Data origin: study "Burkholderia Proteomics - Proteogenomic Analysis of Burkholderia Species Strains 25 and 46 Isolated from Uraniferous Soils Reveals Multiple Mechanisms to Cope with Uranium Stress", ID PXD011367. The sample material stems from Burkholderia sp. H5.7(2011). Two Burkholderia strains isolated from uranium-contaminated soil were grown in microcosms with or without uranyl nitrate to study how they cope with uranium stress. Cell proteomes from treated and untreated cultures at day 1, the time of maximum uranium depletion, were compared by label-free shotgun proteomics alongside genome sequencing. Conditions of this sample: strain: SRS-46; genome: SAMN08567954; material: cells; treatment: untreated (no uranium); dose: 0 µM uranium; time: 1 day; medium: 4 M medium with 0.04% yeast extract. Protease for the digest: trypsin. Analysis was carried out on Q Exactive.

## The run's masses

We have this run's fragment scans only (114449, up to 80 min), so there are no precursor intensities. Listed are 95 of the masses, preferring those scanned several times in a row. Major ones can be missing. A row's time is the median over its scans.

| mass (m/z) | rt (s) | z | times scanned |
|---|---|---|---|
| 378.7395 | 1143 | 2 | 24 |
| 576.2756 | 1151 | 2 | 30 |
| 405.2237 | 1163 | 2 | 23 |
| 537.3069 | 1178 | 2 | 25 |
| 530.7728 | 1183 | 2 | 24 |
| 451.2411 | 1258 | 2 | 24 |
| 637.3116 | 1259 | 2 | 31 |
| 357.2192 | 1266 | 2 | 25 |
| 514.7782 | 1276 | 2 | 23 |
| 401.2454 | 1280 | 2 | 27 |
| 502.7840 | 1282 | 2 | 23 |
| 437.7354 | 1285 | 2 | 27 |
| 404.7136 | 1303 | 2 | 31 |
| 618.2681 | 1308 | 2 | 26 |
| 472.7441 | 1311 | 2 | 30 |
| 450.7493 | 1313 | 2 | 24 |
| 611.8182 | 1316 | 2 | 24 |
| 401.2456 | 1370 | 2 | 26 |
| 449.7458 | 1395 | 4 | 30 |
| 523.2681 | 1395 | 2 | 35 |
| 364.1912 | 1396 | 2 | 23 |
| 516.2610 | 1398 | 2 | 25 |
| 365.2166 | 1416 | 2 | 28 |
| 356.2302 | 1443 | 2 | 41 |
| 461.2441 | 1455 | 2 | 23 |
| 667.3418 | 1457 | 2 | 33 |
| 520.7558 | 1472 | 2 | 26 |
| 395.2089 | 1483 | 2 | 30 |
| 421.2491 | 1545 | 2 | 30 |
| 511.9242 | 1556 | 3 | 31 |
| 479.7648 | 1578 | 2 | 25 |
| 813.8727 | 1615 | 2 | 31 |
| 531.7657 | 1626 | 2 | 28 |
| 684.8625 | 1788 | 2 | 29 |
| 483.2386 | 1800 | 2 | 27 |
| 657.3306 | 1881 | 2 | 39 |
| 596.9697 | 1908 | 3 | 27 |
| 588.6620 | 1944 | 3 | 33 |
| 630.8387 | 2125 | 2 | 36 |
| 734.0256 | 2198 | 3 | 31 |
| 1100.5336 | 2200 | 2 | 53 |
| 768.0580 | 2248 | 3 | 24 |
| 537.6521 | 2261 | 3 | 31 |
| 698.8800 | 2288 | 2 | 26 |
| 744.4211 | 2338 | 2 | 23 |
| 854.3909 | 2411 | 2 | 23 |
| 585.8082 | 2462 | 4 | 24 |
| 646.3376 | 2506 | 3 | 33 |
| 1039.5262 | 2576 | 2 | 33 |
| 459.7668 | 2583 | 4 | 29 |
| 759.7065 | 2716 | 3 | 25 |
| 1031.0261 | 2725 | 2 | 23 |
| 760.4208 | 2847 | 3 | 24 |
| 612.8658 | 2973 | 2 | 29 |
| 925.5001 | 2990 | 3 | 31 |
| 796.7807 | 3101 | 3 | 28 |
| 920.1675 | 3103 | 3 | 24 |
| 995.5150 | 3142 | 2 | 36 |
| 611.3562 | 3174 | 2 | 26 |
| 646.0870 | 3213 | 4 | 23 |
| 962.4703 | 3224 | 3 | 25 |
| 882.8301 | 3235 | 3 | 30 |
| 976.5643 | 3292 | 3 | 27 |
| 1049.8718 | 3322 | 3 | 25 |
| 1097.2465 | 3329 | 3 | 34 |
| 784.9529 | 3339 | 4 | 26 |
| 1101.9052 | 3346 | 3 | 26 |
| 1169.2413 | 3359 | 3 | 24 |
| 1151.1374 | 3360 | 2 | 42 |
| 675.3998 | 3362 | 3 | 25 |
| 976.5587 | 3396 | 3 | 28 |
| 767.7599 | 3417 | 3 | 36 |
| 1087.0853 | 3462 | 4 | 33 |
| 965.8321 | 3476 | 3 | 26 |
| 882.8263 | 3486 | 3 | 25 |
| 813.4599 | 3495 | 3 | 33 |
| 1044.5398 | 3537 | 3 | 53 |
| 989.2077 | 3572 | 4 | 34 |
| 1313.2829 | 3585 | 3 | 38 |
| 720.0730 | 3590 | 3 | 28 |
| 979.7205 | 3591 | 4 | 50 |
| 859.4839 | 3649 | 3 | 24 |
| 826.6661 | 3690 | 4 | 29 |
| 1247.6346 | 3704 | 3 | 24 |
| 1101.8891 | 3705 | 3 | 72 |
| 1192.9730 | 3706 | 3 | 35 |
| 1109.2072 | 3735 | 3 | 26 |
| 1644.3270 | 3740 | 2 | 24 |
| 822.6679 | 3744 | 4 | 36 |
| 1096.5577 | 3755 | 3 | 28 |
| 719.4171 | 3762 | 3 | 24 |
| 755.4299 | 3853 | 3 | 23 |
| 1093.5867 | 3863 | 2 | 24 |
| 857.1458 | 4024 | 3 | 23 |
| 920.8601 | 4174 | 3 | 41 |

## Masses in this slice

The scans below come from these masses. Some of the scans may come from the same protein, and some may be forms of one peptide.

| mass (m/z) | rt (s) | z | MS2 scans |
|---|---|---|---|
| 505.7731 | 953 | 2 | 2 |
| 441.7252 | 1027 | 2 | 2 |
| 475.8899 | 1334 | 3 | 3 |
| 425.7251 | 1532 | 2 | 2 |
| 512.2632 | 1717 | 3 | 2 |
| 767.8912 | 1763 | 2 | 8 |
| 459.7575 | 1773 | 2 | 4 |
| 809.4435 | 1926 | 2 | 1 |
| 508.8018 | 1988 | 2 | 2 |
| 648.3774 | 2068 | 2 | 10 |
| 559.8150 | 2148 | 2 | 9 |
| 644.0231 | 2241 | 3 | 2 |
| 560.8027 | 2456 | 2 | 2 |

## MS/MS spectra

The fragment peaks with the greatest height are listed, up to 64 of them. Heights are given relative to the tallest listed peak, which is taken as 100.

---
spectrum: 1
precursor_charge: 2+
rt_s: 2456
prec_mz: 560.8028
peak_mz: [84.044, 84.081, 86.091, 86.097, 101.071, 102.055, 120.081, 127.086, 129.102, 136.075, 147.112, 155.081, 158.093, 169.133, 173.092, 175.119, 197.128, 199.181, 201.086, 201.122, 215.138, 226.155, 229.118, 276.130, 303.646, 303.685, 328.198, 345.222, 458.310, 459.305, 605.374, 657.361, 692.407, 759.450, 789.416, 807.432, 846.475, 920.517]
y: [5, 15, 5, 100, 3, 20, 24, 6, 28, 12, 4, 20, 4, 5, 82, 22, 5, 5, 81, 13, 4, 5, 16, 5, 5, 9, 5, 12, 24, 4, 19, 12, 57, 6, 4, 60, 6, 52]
Rank 1: AELDSFIVAR
P(correct): 0.99
Source protein: Protein TolR (tolR, A0A102J833, Burkholderia ubonensis)
Identified fragments: 84.044 (imm(E-H2O)), 86.097 (imm(L/I)), 102.055 (imm(E)), 120.081 (imm(F)), 158.093 (y1-NH3), 173.092 (a2), 175.119 (y1), 201.086 (b2), 201.122 (int LD-CO), 229.118 (int LD), 328.198 (y3-NH3), 345.222 (y3), 458.310 (y4), 605.374 (y5), 692.407 (y6), 789.416 (y7-H2O), 807.432 (y7), 920.517 (y8)

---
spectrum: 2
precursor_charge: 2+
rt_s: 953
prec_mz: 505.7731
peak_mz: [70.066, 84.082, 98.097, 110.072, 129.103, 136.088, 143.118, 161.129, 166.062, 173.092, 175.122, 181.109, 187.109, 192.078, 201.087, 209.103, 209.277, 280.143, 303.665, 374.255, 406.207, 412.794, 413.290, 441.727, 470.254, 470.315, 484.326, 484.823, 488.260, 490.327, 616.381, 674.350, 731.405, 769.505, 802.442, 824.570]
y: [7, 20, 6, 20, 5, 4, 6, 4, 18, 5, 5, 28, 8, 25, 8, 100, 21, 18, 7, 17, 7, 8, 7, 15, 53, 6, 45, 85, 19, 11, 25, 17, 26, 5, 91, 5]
Rank 1: AHADLEARK
P(correct): 0.98
Source protein: Quinone oxidoreductase (BW685_08425, A0A1R1JFG8, Burkholderia ubonensis)
Identified fragments: 84.082 (imm(K-NH3)), 110.072 (imm(H)), 129.103 (y1-H2O), 173.092 (int EA-CO), 181.109 (a2), 201.087 (int EA), 209.103 (b2), 280.143 (b3), 374.255 (y3), 470.254 (y8²⁺), 616.381 (y5), 731.405 (y6), 802.442 (y7)

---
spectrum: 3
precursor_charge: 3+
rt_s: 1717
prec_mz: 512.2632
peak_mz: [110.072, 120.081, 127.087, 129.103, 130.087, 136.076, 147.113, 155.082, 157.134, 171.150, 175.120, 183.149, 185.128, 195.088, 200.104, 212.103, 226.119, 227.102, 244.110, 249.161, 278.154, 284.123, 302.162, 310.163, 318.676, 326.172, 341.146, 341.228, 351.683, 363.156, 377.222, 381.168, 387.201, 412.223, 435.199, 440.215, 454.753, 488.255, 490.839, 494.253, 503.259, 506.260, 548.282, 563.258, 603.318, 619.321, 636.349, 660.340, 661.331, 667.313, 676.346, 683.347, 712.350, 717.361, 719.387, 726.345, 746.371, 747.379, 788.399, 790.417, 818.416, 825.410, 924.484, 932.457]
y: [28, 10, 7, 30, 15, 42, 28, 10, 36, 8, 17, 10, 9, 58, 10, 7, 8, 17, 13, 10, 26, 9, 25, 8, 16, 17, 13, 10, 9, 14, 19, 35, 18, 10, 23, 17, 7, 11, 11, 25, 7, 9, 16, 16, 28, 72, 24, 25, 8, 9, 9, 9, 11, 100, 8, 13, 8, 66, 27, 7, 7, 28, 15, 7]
Rank 1: AIRYDQAGGPEVMK
P(correct): 0.99
Source protein: Quinone oxidoreductase (BW685_08425, A0A1R1JFG8, Burkholderia ubonensis)
Identified fragments: 127.087 (int GP-CO), 129.103 (y1-H2O), 130.087 (y1-NH3), 136.076 (imm(Y)), 147.113 (y1), 155.082 (int GP), 157.134 (a2), 185.128 (b2), 200.104 (int QA), 212.103 (int GGP), 227.102 (int PE), 278.154 (y2), 284.123 (int GPE), 302.162 (y5²⁺), 310.163 (b5²⁺), 326.172 (int PEV), 341.146 (int GGPE), 341.228 (b3), 377.222 (y3), 435.199 (int RYD), 488.255 (y4-H2O), 506.260 (y4), 548.282 (int IRYD), 563.258 (int RYDQ), 603.318 (y5), 619.321 (b5), 660.340 (y6), 667.313 (y12-NH3²⁺), 717.361 (y7), 719.387 (a6), 747.379 (b6), 788.399 (y8), 790.417 (a7), 818.416 (b7), 932.457 (b9)

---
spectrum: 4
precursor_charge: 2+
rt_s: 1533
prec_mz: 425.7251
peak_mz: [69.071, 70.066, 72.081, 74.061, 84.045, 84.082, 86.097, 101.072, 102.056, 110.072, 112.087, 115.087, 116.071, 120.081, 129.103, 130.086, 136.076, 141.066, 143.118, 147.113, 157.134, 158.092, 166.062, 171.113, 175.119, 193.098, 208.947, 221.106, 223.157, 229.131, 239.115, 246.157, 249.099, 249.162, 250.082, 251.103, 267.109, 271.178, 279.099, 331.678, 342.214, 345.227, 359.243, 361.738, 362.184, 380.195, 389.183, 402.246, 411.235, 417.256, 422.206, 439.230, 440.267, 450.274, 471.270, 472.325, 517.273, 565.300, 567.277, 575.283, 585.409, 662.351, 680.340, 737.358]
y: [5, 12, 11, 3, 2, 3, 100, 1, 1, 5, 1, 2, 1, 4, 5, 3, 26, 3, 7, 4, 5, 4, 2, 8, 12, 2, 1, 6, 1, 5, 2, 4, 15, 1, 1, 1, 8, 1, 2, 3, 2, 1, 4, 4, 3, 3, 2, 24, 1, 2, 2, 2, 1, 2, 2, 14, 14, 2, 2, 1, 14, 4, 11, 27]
Rank 1: IGYDGVAR
P(correct): 0.99
Source protein: DUF4438 domain-containing protein (BW685_04685, A0A1R1JGS8, Burkholderia ubonensis)
Identified fragments: 72.081 (imm(V)), 86.097 (imm(L/I)), 112.087 (imm(R-NH3)), 136.076 (imm(Y)), 143.118 (a2), 158.092 (y1-NH3), 171.113 (b2), 175.119 (y1), 229.131 (y2-NH3), 246.157 (y2), 251.103 (int YD-CO), 279.099 (int YD), 345.227 (y3), 402.246 (y4), 517.273 (y5), 680.340 (y6), 737.358 (y7)

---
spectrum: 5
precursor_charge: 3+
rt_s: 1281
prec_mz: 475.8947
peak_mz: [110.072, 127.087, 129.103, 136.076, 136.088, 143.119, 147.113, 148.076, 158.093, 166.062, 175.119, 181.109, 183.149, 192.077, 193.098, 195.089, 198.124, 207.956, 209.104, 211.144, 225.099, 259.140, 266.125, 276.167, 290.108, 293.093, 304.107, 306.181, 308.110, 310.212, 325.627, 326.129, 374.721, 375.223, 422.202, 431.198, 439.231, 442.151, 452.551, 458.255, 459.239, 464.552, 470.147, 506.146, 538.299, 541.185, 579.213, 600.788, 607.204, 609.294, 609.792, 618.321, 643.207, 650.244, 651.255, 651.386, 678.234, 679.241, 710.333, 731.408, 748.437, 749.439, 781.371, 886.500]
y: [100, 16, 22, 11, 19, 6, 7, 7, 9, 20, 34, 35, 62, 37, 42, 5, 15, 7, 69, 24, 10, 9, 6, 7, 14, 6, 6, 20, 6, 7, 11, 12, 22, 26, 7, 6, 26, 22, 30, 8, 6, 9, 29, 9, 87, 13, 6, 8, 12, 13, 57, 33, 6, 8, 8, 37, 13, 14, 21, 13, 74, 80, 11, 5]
Rank 1: AHGC(+57.02)DHPIVYTR
P(correct): 0.99
Source protein: Quinone oxidoreductase (BW685_08425, A0A1R1JFG8, Burkholderia ubonensis)
Identified fragments: 110.072 (imm(H)), 136.076 (imm(Y)), 158.093 (y1-NH3), 175.119 (y1), 181.109 (a2), 183.149 (int PI-CO), 195.089 (int HG), 209.104 (b2), 211.144 (int PI), 259.140 (y2-NH3), 266.125 (b3), 276.167 (y2), 310.212 (int PIV), 374.721 (y6²⁺), 422.202 (y3-NH3), 439.231 (y3), 470.147 (int HGC(+57.02)D), 538.299 (y4), 541.185 (b5), 609.294 (y10²⁺), 651.386 (y5), 731.408 (y6-NH3), 748.437 (y6)

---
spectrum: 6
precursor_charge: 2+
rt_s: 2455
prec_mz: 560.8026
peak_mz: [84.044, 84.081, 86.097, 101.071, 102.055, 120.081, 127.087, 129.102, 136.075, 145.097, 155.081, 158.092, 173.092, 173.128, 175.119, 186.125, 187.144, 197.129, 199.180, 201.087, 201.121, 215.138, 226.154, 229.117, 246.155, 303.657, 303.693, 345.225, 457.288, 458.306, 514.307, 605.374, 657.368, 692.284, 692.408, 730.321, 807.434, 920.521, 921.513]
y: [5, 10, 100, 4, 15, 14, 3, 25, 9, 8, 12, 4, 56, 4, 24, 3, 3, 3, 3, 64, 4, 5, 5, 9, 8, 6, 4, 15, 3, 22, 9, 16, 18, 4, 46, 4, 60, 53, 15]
Same precursor as scan 1 and at about the same time. The peaks in common include that scan's b2, y1, y3, y4, y5, y6, y7 and y8.
Rank 1: AELDSFIVAR
P(correct): 0.99
Source protein: Protein TolR (tolR, A0A102J833, Burkholderia ubonensis)
Identified fragments: 84.044 (imm(E-H2O)), 86.097 (imm(L/I)), 102.055 (imm(E)), 120.081 (imm(F)), 158.092 (y1-NH3), 173.092 (a2), 175.119 (y1), 201.087 (b2), 201.121 (int LD-CO), 229.117 (int LD), 246.155 (y2), 345.225 (y3), 458.306 (y4), 605.374 (y5), 692.408 (y6), 807.434 (y7), 920.521 (y8)

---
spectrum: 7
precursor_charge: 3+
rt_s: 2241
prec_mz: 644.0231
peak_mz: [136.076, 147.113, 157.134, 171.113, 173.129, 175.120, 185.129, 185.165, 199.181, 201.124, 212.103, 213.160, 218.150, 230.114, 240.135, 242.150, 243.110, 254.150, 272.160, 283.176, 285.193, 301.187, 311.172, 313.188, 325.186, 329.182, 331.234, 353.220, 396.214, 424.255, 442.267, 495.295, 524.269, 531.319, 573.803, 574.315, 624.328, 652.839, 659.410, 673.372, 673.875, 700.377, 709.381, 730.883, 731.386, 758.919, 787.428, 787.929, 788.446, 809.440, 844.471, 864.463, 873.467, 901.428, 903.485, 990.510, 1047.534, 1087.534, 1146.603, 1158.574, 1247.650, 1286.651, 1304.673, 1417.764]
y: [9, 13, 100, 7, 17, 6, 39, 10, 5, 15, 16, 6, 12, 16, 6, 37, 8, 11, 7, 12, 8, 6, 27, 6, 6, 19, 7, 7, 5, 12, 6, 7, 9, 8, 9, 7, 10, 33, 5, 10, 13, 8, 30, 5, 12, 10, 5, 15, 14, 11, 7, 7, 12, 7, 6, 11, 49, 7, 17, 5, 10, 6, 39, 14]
Rank 1: ALGATVIGTVGSDEKAELAK
P(correct): 0.99
Source protein: a variant or close relative of Quinone oxidoreductase (BW685_08425, A0A1R1JFG8, Burkholderia ubonensis)
Identified fragments: 147.113 (y1), 157.134 (a2), 171.113 (int LG), 185.129 (b2), 185.165 (int VI-CO), 201.124 (y2-NH3), 212.103 (int GAT-H2O), 213.160 (int VI), 218.150 (y2), 230.114 (int GAT), 242.150 (b3), 254.150 (int ATV-H2O), 272.160 (int ATV), 285.193 (a4), 311.172 (int EKA-H2O), 313.188 (b4), 329.182 (int EKA), 331.234 (y3), 442.267 (y4-H2O), 495.295 (b6-H2O), 524.269 (y10²⁺), 531.319 (y5), 573.803 (y11²⁺), 624.328 (y12²⁺), 652.839 (y13²⁺), 659.410 (y6), 700.377 (b15²⁺), 709.381 (y14²⁺), 758.919 (y15²⁺), 788.446 (y7), 809.440 (y16²⁺), 864.463 (y18-H2O²⁺), 873.467 (y18²⁺), 903.485 (y8), 990.510 (y9), 1047.534 (y10), 1146.603 (y11), 1247.650 (y12), 1286.651 (y13-H2O), 1304.673 (y13), 1417.764 (y14)

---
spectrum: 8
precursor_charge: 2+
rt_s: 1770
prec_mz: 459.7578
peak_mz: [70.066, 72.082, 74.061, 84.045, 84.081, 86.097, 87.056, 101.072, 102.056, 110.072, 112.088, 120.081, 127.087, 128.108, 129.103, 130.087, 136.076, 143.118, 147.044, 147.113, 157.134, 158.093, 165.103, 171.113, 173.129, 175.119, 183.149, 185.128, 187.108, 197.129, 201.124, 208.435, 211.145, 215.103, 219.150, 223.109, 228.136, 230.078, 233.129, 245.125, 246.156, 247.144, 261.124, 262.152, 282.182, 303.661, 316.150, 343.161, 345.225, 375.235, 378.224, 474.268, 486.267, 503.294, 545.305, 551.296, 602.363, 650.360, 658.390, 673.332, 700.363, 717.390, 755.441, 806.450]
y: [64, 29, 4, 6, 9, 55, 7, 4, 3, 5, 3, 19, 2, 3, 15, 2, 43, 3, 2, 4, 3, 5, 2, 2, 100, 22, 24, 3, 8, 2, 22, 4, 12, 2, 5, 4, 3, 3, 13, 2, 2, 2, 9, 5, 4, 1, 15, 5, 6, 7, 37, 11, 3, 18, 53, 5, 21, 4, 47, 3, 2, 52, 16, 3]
Rank 1: YPLAEVAR
P(correct): 0.99
Source protein: Quinone oxidoreductase (BW685_08425, A0A1R1JFG8, Burkholderia ubonensis)
Identified fragments: 70.066 (imm(P)), 72.082 (imm(V)), 84.045 (imm(E-H2O)), 86.097 (imm(L/I)), 102.056 (imm(E)), 112.088 (imm(R-NH3)), 136.076 (imm(Y)), 143.118 (int VA-CO), 157.134 (int LA-CO), 158.093 (y1-NH3), 171.113 (int VA), 175.119 (y1), 183.149 (int PL-CO), 185.128 (int LA), 211.145 (int PL), 233.129 (a2), 246.156 (y2), 261.124 (b2), 282.182 (int PLA), 345.225 (y3), 378.224 (y7²⁺), 474.268 (y4), 545.305 (y5), 658.390 (y6), 755.441 (y7)
Probable co-eluting peptide: SLDVQISR, 2+, precursor 459.26. Ions: 201.124 (b2), 262.152 (y2), 316.150 (b3), 375.235 (y3), 503.294 (y4), 602.363 (y5), 717.390 (y6)

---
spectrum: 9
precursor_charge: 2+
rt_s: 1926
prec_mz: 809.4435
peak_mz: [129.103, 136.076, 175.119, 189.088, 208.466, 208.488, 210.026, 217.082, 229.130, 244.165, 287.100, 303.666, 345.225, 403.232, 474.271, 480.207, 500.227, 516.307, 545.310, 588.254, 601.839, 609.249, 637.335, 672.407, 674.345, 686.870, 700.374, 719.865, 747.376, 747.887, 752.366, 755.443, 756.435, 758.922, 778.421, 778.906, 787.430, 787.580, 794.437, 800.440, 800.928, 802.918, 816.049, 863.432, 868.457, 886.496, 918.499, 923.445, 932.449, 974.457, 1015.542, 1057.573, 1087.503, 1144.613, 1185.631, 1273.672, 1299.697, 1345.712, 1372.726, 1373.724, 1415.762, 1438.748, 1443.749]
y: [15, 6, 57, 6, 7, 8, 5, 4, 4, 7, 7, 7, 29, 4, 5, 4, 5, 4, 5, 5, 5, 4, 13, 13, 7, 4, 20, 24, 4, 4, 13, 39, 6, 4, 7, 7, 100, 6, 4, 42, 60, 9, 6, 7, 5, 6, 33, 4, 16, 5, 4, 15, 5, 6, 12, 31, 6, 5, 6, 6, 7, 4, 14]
Compared with scan 8, the neutral mass is about 699.37 Da heavier. Recurring here: that scan's y1, y3, y4, y5 and y7.
Rank 1: TSINQRYPLAEVAR
P(correct): 0.99
Source protein: Quinone oxidoreductase (BW685_08425, A0A1R1JFG8, Burkholderia ubonensis)
Identified fragments: 136.076 (imm(Y)), 175.119 (y1), 189.088 (b2), 229.130 (y2-NH3), 345.225 (y3), 474.271 (y4), 545.310 (y5), 601.839 (y10²⁺), 637.335 (b11²⁺), 686.870 (b12²⁺), 700.374 (b6), 755.443 (y7), 758.922 (y13²⁺), 800.440 (parent-H2O²⁺), 800.928 (parent-NH3²⁺), 863.432 (b7), 918.499 (y8), 1057.573 (y9-NH3), 1144.613 (b10), 1185.631 (y10-NH3), 1273.672 (b11), 1299.697 (y11-NH3), 1372.726 (b12), 1373.724 (b12 isotope), 1415.762 (a13), 1443.749 (b13)

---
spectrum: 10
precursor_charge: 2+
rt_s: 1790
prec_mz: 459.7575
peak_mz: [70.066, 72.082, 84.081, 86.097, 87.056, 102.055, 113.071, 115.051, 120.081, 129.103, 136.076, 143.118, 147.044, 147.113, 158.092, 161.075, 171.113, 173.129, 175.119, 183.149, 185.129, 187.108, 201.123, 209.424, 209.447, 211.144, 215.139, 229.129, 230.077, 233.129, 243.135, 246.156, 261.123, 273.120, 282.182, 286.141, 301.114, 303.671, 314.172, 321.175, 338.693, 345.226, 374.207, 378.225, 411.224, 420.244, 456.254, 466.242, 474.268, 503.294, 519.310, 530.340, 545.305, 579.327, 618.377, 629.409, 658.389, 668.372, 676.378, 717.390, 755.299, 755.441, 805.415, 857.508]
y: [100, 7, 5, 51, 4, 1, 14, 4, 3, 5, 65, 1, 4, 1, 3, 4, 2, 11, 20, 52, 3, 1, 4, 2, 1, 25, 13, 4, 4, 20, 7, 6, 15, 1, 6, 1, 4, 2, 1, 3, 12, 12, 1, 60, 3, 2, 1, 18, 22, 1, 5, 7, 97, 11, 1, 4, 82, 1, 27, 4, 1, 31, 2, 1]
Same precursor as scan 8 and at about the same time. Recurring here: scan 8's y1, y2, y3, y4, y5, y6, y7 and y7²⁺.
Rank 1: YPLAEVAR
P(correct): 0.99
Source protein: Quinone oxidoreductase (BW685_08425, A0A1R1JFG8, Burkholderia ubonensis)
Identified fragments: 70.066 (imm(P)), 72.082 (imm(V)), 86.097 (imm(L/I)), 102.055 (imm(E)), 136.076 (imm(Y)), 143.118 (int VA-CO), 158.092 (y1-NH3), 171.113 (int VA), 175.119 (y1), 183.149 (int PL-CO), 185.129 (int LA), 211.144 (int PL), 229.129 (y2-NH3), 233.129 (a2), 246.156 (y2), 261.123 (b2), 282.182 (int PLA), 314.172 (int LAE), 345.226 (y3), 374.207 (b3), 378.225 (y7²⁺), 411.224 (int PLAE), 456.254 (y4-H2O), 474.268 (y4), 545.305 (y5), 658.389 (y6), 755.441 (y7)

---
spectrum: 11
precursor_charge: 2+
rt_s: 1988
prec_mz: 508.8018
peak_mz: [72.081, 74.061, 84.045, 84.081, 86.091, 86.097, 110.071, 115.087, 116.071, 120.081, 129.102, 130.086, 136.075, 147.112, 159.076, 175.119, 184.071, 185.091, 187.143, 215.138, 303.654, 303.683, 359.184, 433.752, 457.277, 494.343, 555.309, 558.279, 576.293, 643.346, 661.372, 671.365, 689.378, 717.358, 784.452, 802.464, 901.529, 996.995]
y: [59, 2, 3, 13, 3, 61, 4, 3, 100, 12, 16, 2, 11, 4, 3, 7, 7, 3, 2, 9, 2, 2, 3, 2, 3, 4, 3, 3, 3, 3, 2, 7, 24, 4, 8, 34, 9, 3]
Rank 1: KTTGSTILVP
P(correct): 0.90
Source protein: Quinone oxidoreductase (BW685_08425, A0A1R1JFG8, Burkholderia ubonensis)
Identified fragments: 72.081 (imm(V)), 74.061 (imm(T)), 84.081 (imm(K-NH3)), 86.097 (imm(L/I)), 116.071 (y1), 159.076 (int TG), 215.138 (y2), 558.279 (b6-H2O), 576.293 (b6), 671.365 (b7-H2O), 689.378 (b7), 784.452 (b8-H2O), 802.464 (b8), 901.529 (b9)

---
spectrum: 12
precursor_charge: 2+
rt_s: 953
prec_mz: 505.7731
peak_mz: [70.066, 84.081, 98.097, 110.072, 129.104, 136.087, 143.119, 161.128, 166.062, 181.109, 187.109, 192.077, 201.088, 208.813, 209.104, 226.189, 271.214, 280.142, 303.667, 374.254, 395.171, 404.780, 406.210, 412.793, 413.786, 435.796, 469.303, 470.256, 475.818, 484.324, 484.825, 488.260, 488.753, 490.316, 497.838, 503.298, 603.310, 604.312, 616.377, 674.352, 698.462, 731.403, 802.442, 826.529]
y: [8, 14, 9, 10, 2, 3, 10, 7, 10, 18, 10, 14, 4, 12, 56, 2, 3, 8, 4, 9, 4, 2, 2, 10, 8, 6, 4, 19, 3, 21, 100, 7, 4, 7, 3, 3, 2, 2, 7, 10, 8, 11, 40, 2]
The same precursor as scan 2 and at about the same time. Recurring here: scan 2's b2, b3, y3, y5, y6, y7 and y8²⁺.
Rank 1: AHADLEARK
P(correct): 0.99
Source protein: Quinone oxidoreductase (BW685_08425, A0A1R1JFG8, Burkholderia ubonensis)
Identified fragments: 84.081 (imm(K-NH3)), 110.072 (imm(H)), 129.104 (y1-H2O), 181.109 (a2), 209.104 (b2), 280.142 (b3), 374.254 (y3), 395.171 (b4), 470.256 (y8²⁺), 503.298 (y4), 616.377 (y5), 731.403 (y6), 802.442 (y7)

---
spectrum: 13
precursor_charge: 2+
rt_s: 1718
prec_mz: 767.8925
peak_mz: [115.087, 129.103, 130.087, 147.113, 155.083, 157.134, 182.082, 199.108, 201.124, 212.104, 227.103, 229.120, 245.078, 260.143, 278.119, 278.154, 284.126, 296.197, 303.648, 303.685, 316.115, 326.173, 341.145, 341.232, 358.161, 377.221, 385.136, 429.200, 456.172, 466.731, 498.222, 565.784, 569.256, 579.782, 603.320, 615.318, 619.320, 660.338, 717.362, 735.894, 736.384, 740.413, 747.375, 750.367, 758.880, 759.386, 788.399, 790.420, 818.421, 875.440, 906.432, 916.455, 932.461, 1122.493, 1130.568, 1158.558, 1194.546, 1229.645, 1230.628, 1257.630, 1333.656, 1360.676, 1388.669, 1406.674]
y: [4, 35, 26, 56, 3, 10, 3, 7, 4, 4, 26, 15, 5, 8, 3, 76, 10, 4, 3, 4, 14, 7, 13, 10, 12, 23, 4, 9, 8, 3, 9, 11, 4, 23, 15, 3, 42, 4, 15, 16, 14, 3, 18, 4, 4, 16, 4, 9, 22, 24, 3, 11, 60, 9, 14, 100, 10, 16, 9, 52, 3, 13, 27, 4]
Same neutral mass as scan 3, in a different charge state and at about the same time. Recurring here: that scan's b9, y1, y2, y3, y5, y6, y7 and y8.
Rank 1: AIRYDQAGGPEVMK
P(correct): 0.99
Source protein: Quinone oxidoreductase (BW685_08425, A0A1R1JFG8, Burkholderia ubonensis)
Identified fragments: 129.103 (y1-H2O), 130.087 (y1-NH3), 147.113 (y1), 155.083 (int GP), 157.134 (a2), 199.108 (int PE-CO), 201.124 (int EV-CO), 212.104 (int GGP), 227.103 (int PE), 229.120 (int EV), 260.143 (y2-H2O), 278.154 (y2), 284.126 (int GPE), 326.173 (int PEV), 341.145 (int GGPE), 341.232 (b3), 377.221 (y3), 466.731 (b9²⁺), 579.782 (b11²⁺), 603.320 (y5), 619.320 (b5), 660.338 (y6), 717.362 (y7), 747.375 (b6), 758.880 (parent-H2O²⁺), 759.386 (parent-NH3²⁺), 788.399 (y8), 790.420 (a7), 818.421 (b7), 875.440 (b8), 916.455 (y9), 932.461 (b9), 1130.568 (a11), 1158.558 (b11), 1194.546 (y11), 1257.630 (b12), 1360.676 (a13), 1388.669 (b13)

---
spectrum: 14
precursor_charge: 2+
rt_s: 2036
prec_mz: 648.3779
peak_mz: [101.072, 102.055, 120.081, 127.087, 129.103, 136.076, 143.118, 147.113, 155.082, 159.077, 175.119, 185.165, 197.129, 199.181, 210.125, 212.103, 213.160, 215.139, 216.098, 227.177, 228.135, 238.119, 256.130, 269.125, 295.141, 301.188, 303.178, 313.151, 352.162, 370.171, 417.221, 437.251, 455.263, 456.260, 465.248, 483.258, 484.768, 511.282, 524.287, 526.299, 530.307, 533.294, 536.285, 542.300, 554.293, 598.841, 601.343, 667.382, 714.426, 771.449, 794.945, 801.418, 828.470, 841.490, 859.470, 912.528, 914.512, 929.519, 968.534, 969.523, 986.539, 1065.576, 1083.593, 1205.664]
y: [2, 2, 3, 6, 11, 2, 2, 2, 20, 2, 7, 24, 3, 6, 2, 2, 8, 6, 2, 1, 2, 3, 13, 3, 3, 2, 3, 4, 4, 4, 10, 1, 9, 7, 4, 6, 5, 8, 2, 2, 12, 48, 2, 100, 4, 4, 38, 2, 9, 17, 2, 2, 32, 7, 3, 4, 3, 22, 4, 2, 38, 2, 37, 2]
Rank 1: VLPGTGGIALNQR
P(correct): 0.99
Source protein: DUF4438 domain-containing protein (BW685_04685, A0A1R1JGS8, Burkholderia ubonensis)
Identified fragments: 101.072 (imm(Q)), 127.087 (int PG-CO), 155.082 (int PG), 159.077 (int GT), 175.119 (y1), 185.165 (a2), 213.160 (b2), 216.098 (int GTG), 228.135 (int LN), 238.119 (int PGT-H2O), 256.130 (int PGT), 303.178 (y2), 313.151 (int PGTG), 370.171 (int PGTGG), 417.221 (y3), 456.260 (y9-H2O²⁺), 483.258 (int PGTGGI), 484.768 (y10-H2O²⁺), 530.307 (y4), 533.294 (y11-H2O²⁺), 542.300 (y11²⁺), 598.841 (y12²⁺), 601.343 (y5), 714.426 (y6), 771.449 (y7), 828.470 (y8), 929.519 (y9), 968.534 (y10-H2O), 986.539 (y10), 1065.576 (y11-H2O), 1083.593 (y11)

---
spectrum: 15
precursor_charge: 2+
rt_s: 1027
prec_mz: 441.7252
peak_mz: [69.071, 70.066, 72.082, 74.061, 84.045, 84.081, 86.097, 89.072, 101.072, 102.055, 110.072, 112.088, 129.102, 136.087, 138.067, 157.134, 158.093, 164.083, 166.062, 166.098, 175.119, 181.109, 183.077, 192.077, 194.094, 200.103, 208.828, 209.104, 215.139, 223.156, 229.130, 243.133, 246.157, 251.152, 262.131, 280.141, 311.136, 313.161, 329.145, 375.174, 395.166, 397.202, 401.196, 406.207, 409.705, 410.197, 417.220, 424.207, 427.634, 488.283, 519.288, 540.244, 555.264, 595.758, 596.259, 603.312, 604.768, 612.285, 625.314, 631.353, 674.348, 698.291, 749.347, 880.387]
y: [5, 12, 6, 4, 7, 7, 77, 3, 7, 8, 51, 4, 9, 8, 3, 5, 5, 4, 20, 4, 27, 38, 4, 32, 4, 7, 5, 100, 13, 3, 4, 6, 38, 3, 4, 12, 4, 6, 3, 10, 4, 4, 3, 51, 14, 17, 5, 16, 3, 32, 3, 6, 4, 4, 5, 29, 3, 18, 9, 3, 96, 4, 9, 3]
Against scan 2, this peptide measures about 128.10 Da lighter. Shared peaks include that scan's b2 and b3. Shifted by that mass, divided by the ion's charge: scan 2's y3 to 246.157 (y2 here), y5 to 488.283 (y4 here), y6 to 603.312 (y5 here), y7 to 674.348 (y6 here), y8²⁺ to 406.207 (y7²⁺ here).
Rank 1: AHADLEAR
P(correct): 0.99
Source protein: Quinone oxidoreductase (BW685_08425, A0A1R1JFG8, Burkholderia ubonensis)
Identified fragments: 84.045 (imm(E-H2O)), 86.097 (imm(L/I)), 102.055 (imm(E)), 110.072 (imm(H)), 112.088 (imm(R-NH3)), 158.093 (y1-NH3), 175.119 (y1), 181.109 (a2), 209.104 (b2), 215.139 (int LE-CO), 229.130 (y2-NH3), 243.133 (int LE), 246.157 (y2), 262.131 (b3-H2O), 280.141 (b3), 395.166 (b4), 397.202 (y7-H2O²⁺), 406.207 (y7²⁺), 488.283 (y4), 603.312 (y5), 674.348 (y6)

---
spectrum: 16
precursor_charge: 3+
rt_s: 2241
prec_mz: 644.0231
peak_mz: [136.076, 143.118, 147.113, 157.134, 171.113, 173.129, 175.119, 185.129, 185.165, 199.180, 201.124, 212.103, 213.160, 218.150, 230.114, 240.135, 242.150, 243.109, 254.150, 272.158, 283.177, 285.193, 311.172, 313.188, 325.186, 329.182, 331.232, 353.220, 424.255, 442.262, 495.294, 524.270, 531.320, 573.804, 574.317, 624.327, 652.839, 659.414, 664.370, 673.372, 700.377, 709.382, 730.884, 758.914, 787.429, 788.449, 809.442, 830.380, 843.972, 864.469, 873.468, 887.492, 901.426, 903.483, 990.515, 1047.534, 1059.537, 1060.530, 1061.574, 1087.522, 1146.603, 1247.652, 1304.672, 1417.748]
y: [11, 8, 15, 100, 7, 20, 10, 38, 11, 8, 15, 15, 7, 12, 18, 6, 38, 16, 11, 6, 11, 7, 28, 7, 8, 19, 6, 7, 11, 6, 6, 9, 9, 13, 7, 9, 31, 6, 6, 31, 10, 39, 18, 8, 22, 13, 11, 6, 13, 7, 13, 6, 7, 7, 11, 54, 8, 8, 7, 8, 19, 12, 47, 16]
The same precursor as scan 7 and at about the same time. Shared peaks include that scan's y12²⁺, y13, y13²⁺, y14, y14²⁺, y15²⁺, y16²⁺ and y18²⁺.
Rank 1: ALGATVIGTVGSDEKAELAK
P(correct): 0.99
Source protein: a variant or close relative of Quinone oxidoreductase (BW685_08425, A0A1R1JFG8, Burkholderia ubonensis)
Identified fragments: 143.118 (int LG-CO), 147.113 (y1), 157.134 (a2), 171.113 (int LG), 185.129 (b2), 185.165 (int VI-CO), 201.124 (y2-NH3), 212.103 (int GAT-H2O), 213.160 (int VI), 218.150 (y2), 230.114 (int GAT), 242.150 (b3), 285.193 (a4), 311.172 (int EKA-H2O), 313.188 (b4), 329.182 (int EKA), 331.232 (y3), 442.262 (y4-H2O), 495.294 (b6-H2O), 524.270 (y10²⁺), 531.320 (y5), 573.804 (y11²⁺), 624.327 (y12²⁺), 652.839 (y13²⁺), 659.414 (y6), 700.377 (b15²⁺), 709.382 (y14²⁺), 758.914 (y15²⁺), 788.449 (y7), 809.442 (y16²⁺), 864.469 (y18-H2O²⁺), 873.468 (y18²⁺), 903.483 (y8), 990.515 (y9), 1047.534 (y10), 1146.603 (y11), 1247.652 (y12), 1304.672 (y13), 1417.748 (y14)

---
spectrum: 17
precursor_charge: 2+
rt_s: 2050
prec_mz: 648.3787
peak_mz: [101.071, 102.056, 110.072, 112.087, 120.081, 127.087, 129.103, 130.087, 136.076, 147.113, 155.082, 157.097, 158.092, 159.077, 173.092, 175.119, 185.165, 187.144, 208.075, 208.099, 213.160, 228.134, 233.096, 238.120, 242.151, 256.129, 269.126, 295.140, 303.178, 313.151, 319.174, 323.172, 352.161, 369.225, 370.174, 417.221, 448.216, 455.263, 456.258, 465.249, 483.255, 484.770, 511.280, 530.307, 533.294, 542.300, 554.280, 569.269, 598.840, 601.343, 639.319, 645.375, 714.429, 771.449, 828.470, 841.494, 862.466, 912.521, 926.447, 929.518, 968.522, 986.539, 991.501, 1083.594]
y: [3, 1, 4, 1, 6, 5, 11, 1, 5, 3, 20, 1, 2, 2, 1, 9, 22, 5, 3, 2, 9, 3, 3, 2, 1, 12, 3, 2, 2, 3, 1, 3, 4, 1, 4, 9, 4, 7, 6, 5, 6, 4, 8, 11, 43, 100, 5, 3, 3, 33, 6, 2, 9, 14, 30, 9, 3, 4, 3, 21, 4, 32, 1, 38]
Same precursor as scan 14 and at about the same time. The peaks in common include that scan's y6, y7, y8, y9, y10, y11, y11²⁺ and y12²⁺.
Rank 1: VLPGTGGIALNQR
P(correct): 0.99
Source protein: DUF4438 domain-containing protein (BW685_04685, A0A1R1JGS8, Burkholderia ubonensis)
Identified fragments: 101.071 (imm(Q)), 112.087 (imm(R-NH3)), 127.087 (int PG-CO), 155.082 (int PG), 158.092 (y1-NH3), 159.077 (int GT), 175.119 (y1), 185.165 (a2), 213.160 (b2), 228.134 (int LN), 238.120 (int PGT-H2O), 242.151 (int GIA), 256.129 (int PGT), 303.178 (y2), 313.151 (int PGTG), 370.174 (int PGTGG), 417.221 (y3), 456.258 (y9-H2O²⁺), 483.255 (int PGTGGI), 484.770 (y10-H2O²⁺), 530.307 (y4), 533.294 (y11-H2O²⁺), 542.300 (y11²⁺), 598.840 (y12²⁺), 601.343 (y5), 714.429 (y6), 771.449 (y7), 828.470 (y8), 929.518 (y9), 968.522 (y10-H2O), 986.539 (y10), 1083.594 (y11)

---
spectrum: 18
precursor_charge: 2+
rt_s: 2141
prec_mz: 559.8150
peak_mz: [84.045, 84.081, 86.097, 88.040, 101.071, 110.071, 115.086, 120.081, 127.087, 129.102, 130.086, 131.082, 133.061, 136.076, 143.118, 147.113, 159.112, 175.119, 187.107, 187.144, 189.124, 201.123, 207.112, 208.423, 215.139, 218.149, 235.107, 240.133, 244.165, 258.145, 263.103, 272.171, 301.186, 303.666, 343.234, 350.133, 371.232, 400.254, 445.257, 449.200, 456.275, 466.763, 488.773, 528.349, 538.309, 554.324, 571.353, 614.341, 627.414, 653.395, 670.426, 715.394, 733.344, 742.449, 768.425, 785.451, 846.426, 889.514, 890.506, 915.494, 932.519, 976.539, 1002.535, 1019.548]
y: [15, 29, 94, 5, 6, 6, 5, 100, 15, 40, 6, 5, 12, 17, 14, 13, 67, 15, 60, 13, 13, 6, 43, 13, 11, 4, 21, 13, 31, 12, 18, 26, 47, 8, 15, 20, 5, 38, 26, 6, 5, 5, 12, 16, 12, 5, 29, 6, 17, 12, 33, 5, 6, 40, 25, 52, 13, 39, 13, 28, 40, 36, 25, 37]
Rank 1: VSFDIKQGPK
P(correct): 0.99
Source protein: Cold shock-like protein CspA (BW685_11765, A0A1R1JC69, Burkholderia ubonensis)
Identified fragments: 84.045 (imm(Q-NH3)), 84.081 (imm(K-NH3)), 86.097 (imm(L/I)), 88.040 (imm(D)), 101.071 (imm(Q)), 120.081 (imm(F)), 129.102 (y1-H2O), 130.086 (y1-NH3), 147.113 (y1), 159.112 (a2), 187.107 (b2), 207.112 (int SF-CO), 235.107 (int SF), 244.165 (y2), 263.103 (int FD), 301.186 (y3), 350.133 (int SFD), 449.200 (b4), 466.763 (y8²⁺), 653.395 (y6-NH3), 670.426 (y6), 768.425 (y7-NH3), 785.451 (y7), 915.494 (y8-NH3), 932.519 (y8), 1019.548 (y9)

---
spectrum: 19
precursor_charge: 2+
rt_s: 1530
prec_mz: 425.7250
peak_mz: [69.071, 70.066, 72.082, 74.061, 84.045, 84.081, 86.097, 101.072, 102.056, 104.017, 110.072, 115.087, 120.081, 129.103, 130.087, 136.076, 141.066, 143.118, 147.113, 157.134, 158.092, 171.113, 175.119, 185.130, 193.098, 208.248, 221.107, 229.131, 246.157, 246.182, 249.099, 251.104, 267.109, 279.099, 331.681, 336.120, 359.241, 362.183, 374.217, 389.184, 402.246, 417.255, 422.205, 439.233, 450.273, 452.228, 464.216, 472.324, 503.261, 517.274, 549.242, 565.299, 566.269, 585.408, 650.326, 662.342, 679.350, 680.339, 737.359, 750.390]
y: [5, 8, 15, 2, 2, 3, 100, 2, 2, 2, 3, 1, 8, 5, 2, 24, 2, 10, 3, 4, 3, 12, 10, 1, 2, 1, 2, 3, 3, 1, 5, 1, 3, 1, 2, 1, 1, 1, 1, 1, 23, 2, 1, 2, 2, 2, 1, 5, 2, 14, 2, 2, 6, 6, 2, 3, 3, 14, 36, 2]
The same precursor as scan 4 and at about the same time. The peaks in common include that scan's b2, y1, y2, y4, y5, y6 and y7.
Rank 1: IGYDGVAR
P(correct): 0.99
Source protein: DUF4438 domain-containing protein (BW685_04685, A0A1R1JGS8, Burkholderia ubonensis)
Identified fragments: 72.082 (imm(V)), 86.097 (imm(L/I)), 136.076 (imm(Y)), 143.118 (a2), 158.092 (y1-NH3), 171.113 (b2), 175.119 (y1), 229.131 (y2-NH3), 246.157 (y2), 251.104 (int YD-CO), 279.099 (int YD), 336.120 (int GYD), 402.246 (y4), 517.274 (y5), 680.339 (y6), 737.359 (y7)
Probable co-eluting peptide: VAINGYGR, 2+, precursor 425.23. Ions: 452.228 (y4), 566.269 (y5), 679.350 (y6), 750.390 (y7)

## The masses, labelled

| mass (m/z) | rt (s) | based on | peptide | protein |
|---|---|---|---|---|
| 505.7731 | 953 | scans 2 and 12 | AHADLEARK | Quinone oxidoreductase (A0A1R1JFG8) |
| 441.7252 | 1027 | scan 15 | AHADLEAR | Quinone oxidoreductase (A0A1R1JFG8) |
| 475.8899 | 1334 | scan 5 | AHGC(+57.02)DHPIVYTR | Quinone oxidoreductase (A0A1R1JFG8) |
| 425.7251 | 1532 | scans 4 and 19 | IGYDGVAR | DUF4438 domain-containing protein (A0A1R1JGS8) |
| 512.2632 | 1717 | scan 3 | AIRYDQAGGPEVMK | Quinone oxidoreductase (A0A1R1JFG8) |
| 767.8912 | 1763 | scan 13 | AIRYDQAGGPEVMK | Quinone oxidoreductase (A0A1R1JFG8) |
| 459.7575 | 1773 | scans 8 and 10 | YPLAEVAR | Quinone oxidoreductase (A0A1R1JFG8) |
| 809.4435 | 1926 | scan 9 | TSINQRYPLAEVAR | Quinone oxidoreductase (A0A1R1JFG8) |
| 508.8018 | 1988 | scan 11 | KTTGSTILVP | Quinone oxidoreductase (A0A1R1JFG8) |
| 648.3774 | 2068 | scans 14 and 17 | VLPGTGGIALNQR | DUF4438 domain-containing protein (A0A1R1JGS8) |
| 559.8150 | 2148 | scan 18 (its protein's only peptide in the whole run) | VSFDIKQGPK | Cold shock-like protein CspA (A0A1R1JC69) (rests on one peptide) |
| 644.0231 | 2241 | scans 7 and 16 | ALGATVIGTVGSDEKAELAK | a variant or close relative of Quinone oxidoreductase (A0A1R1JFG8) |
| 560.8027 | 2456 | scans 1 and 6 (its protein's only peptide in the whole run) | AELDSFIVAR | tolR (rests on one peptide) |

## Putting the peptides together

- Scans 2, 3, 5, 7, 8, 9, 10, 11, 12, 13, 15 and 16: 8 peptides of Quinone oxidoreductase (BW685_08425, A0A1R1JFG8, Burkholderia ubonensis) or of its close relatives.
- Scans 4, 14, 17 and 19: 2 peptides of DUF4438 domain-containing protein (BW685_04685, A0A1R1JGS8, Burkholderia ubonensis). These scans cover residues 43-63 of its 347 residues.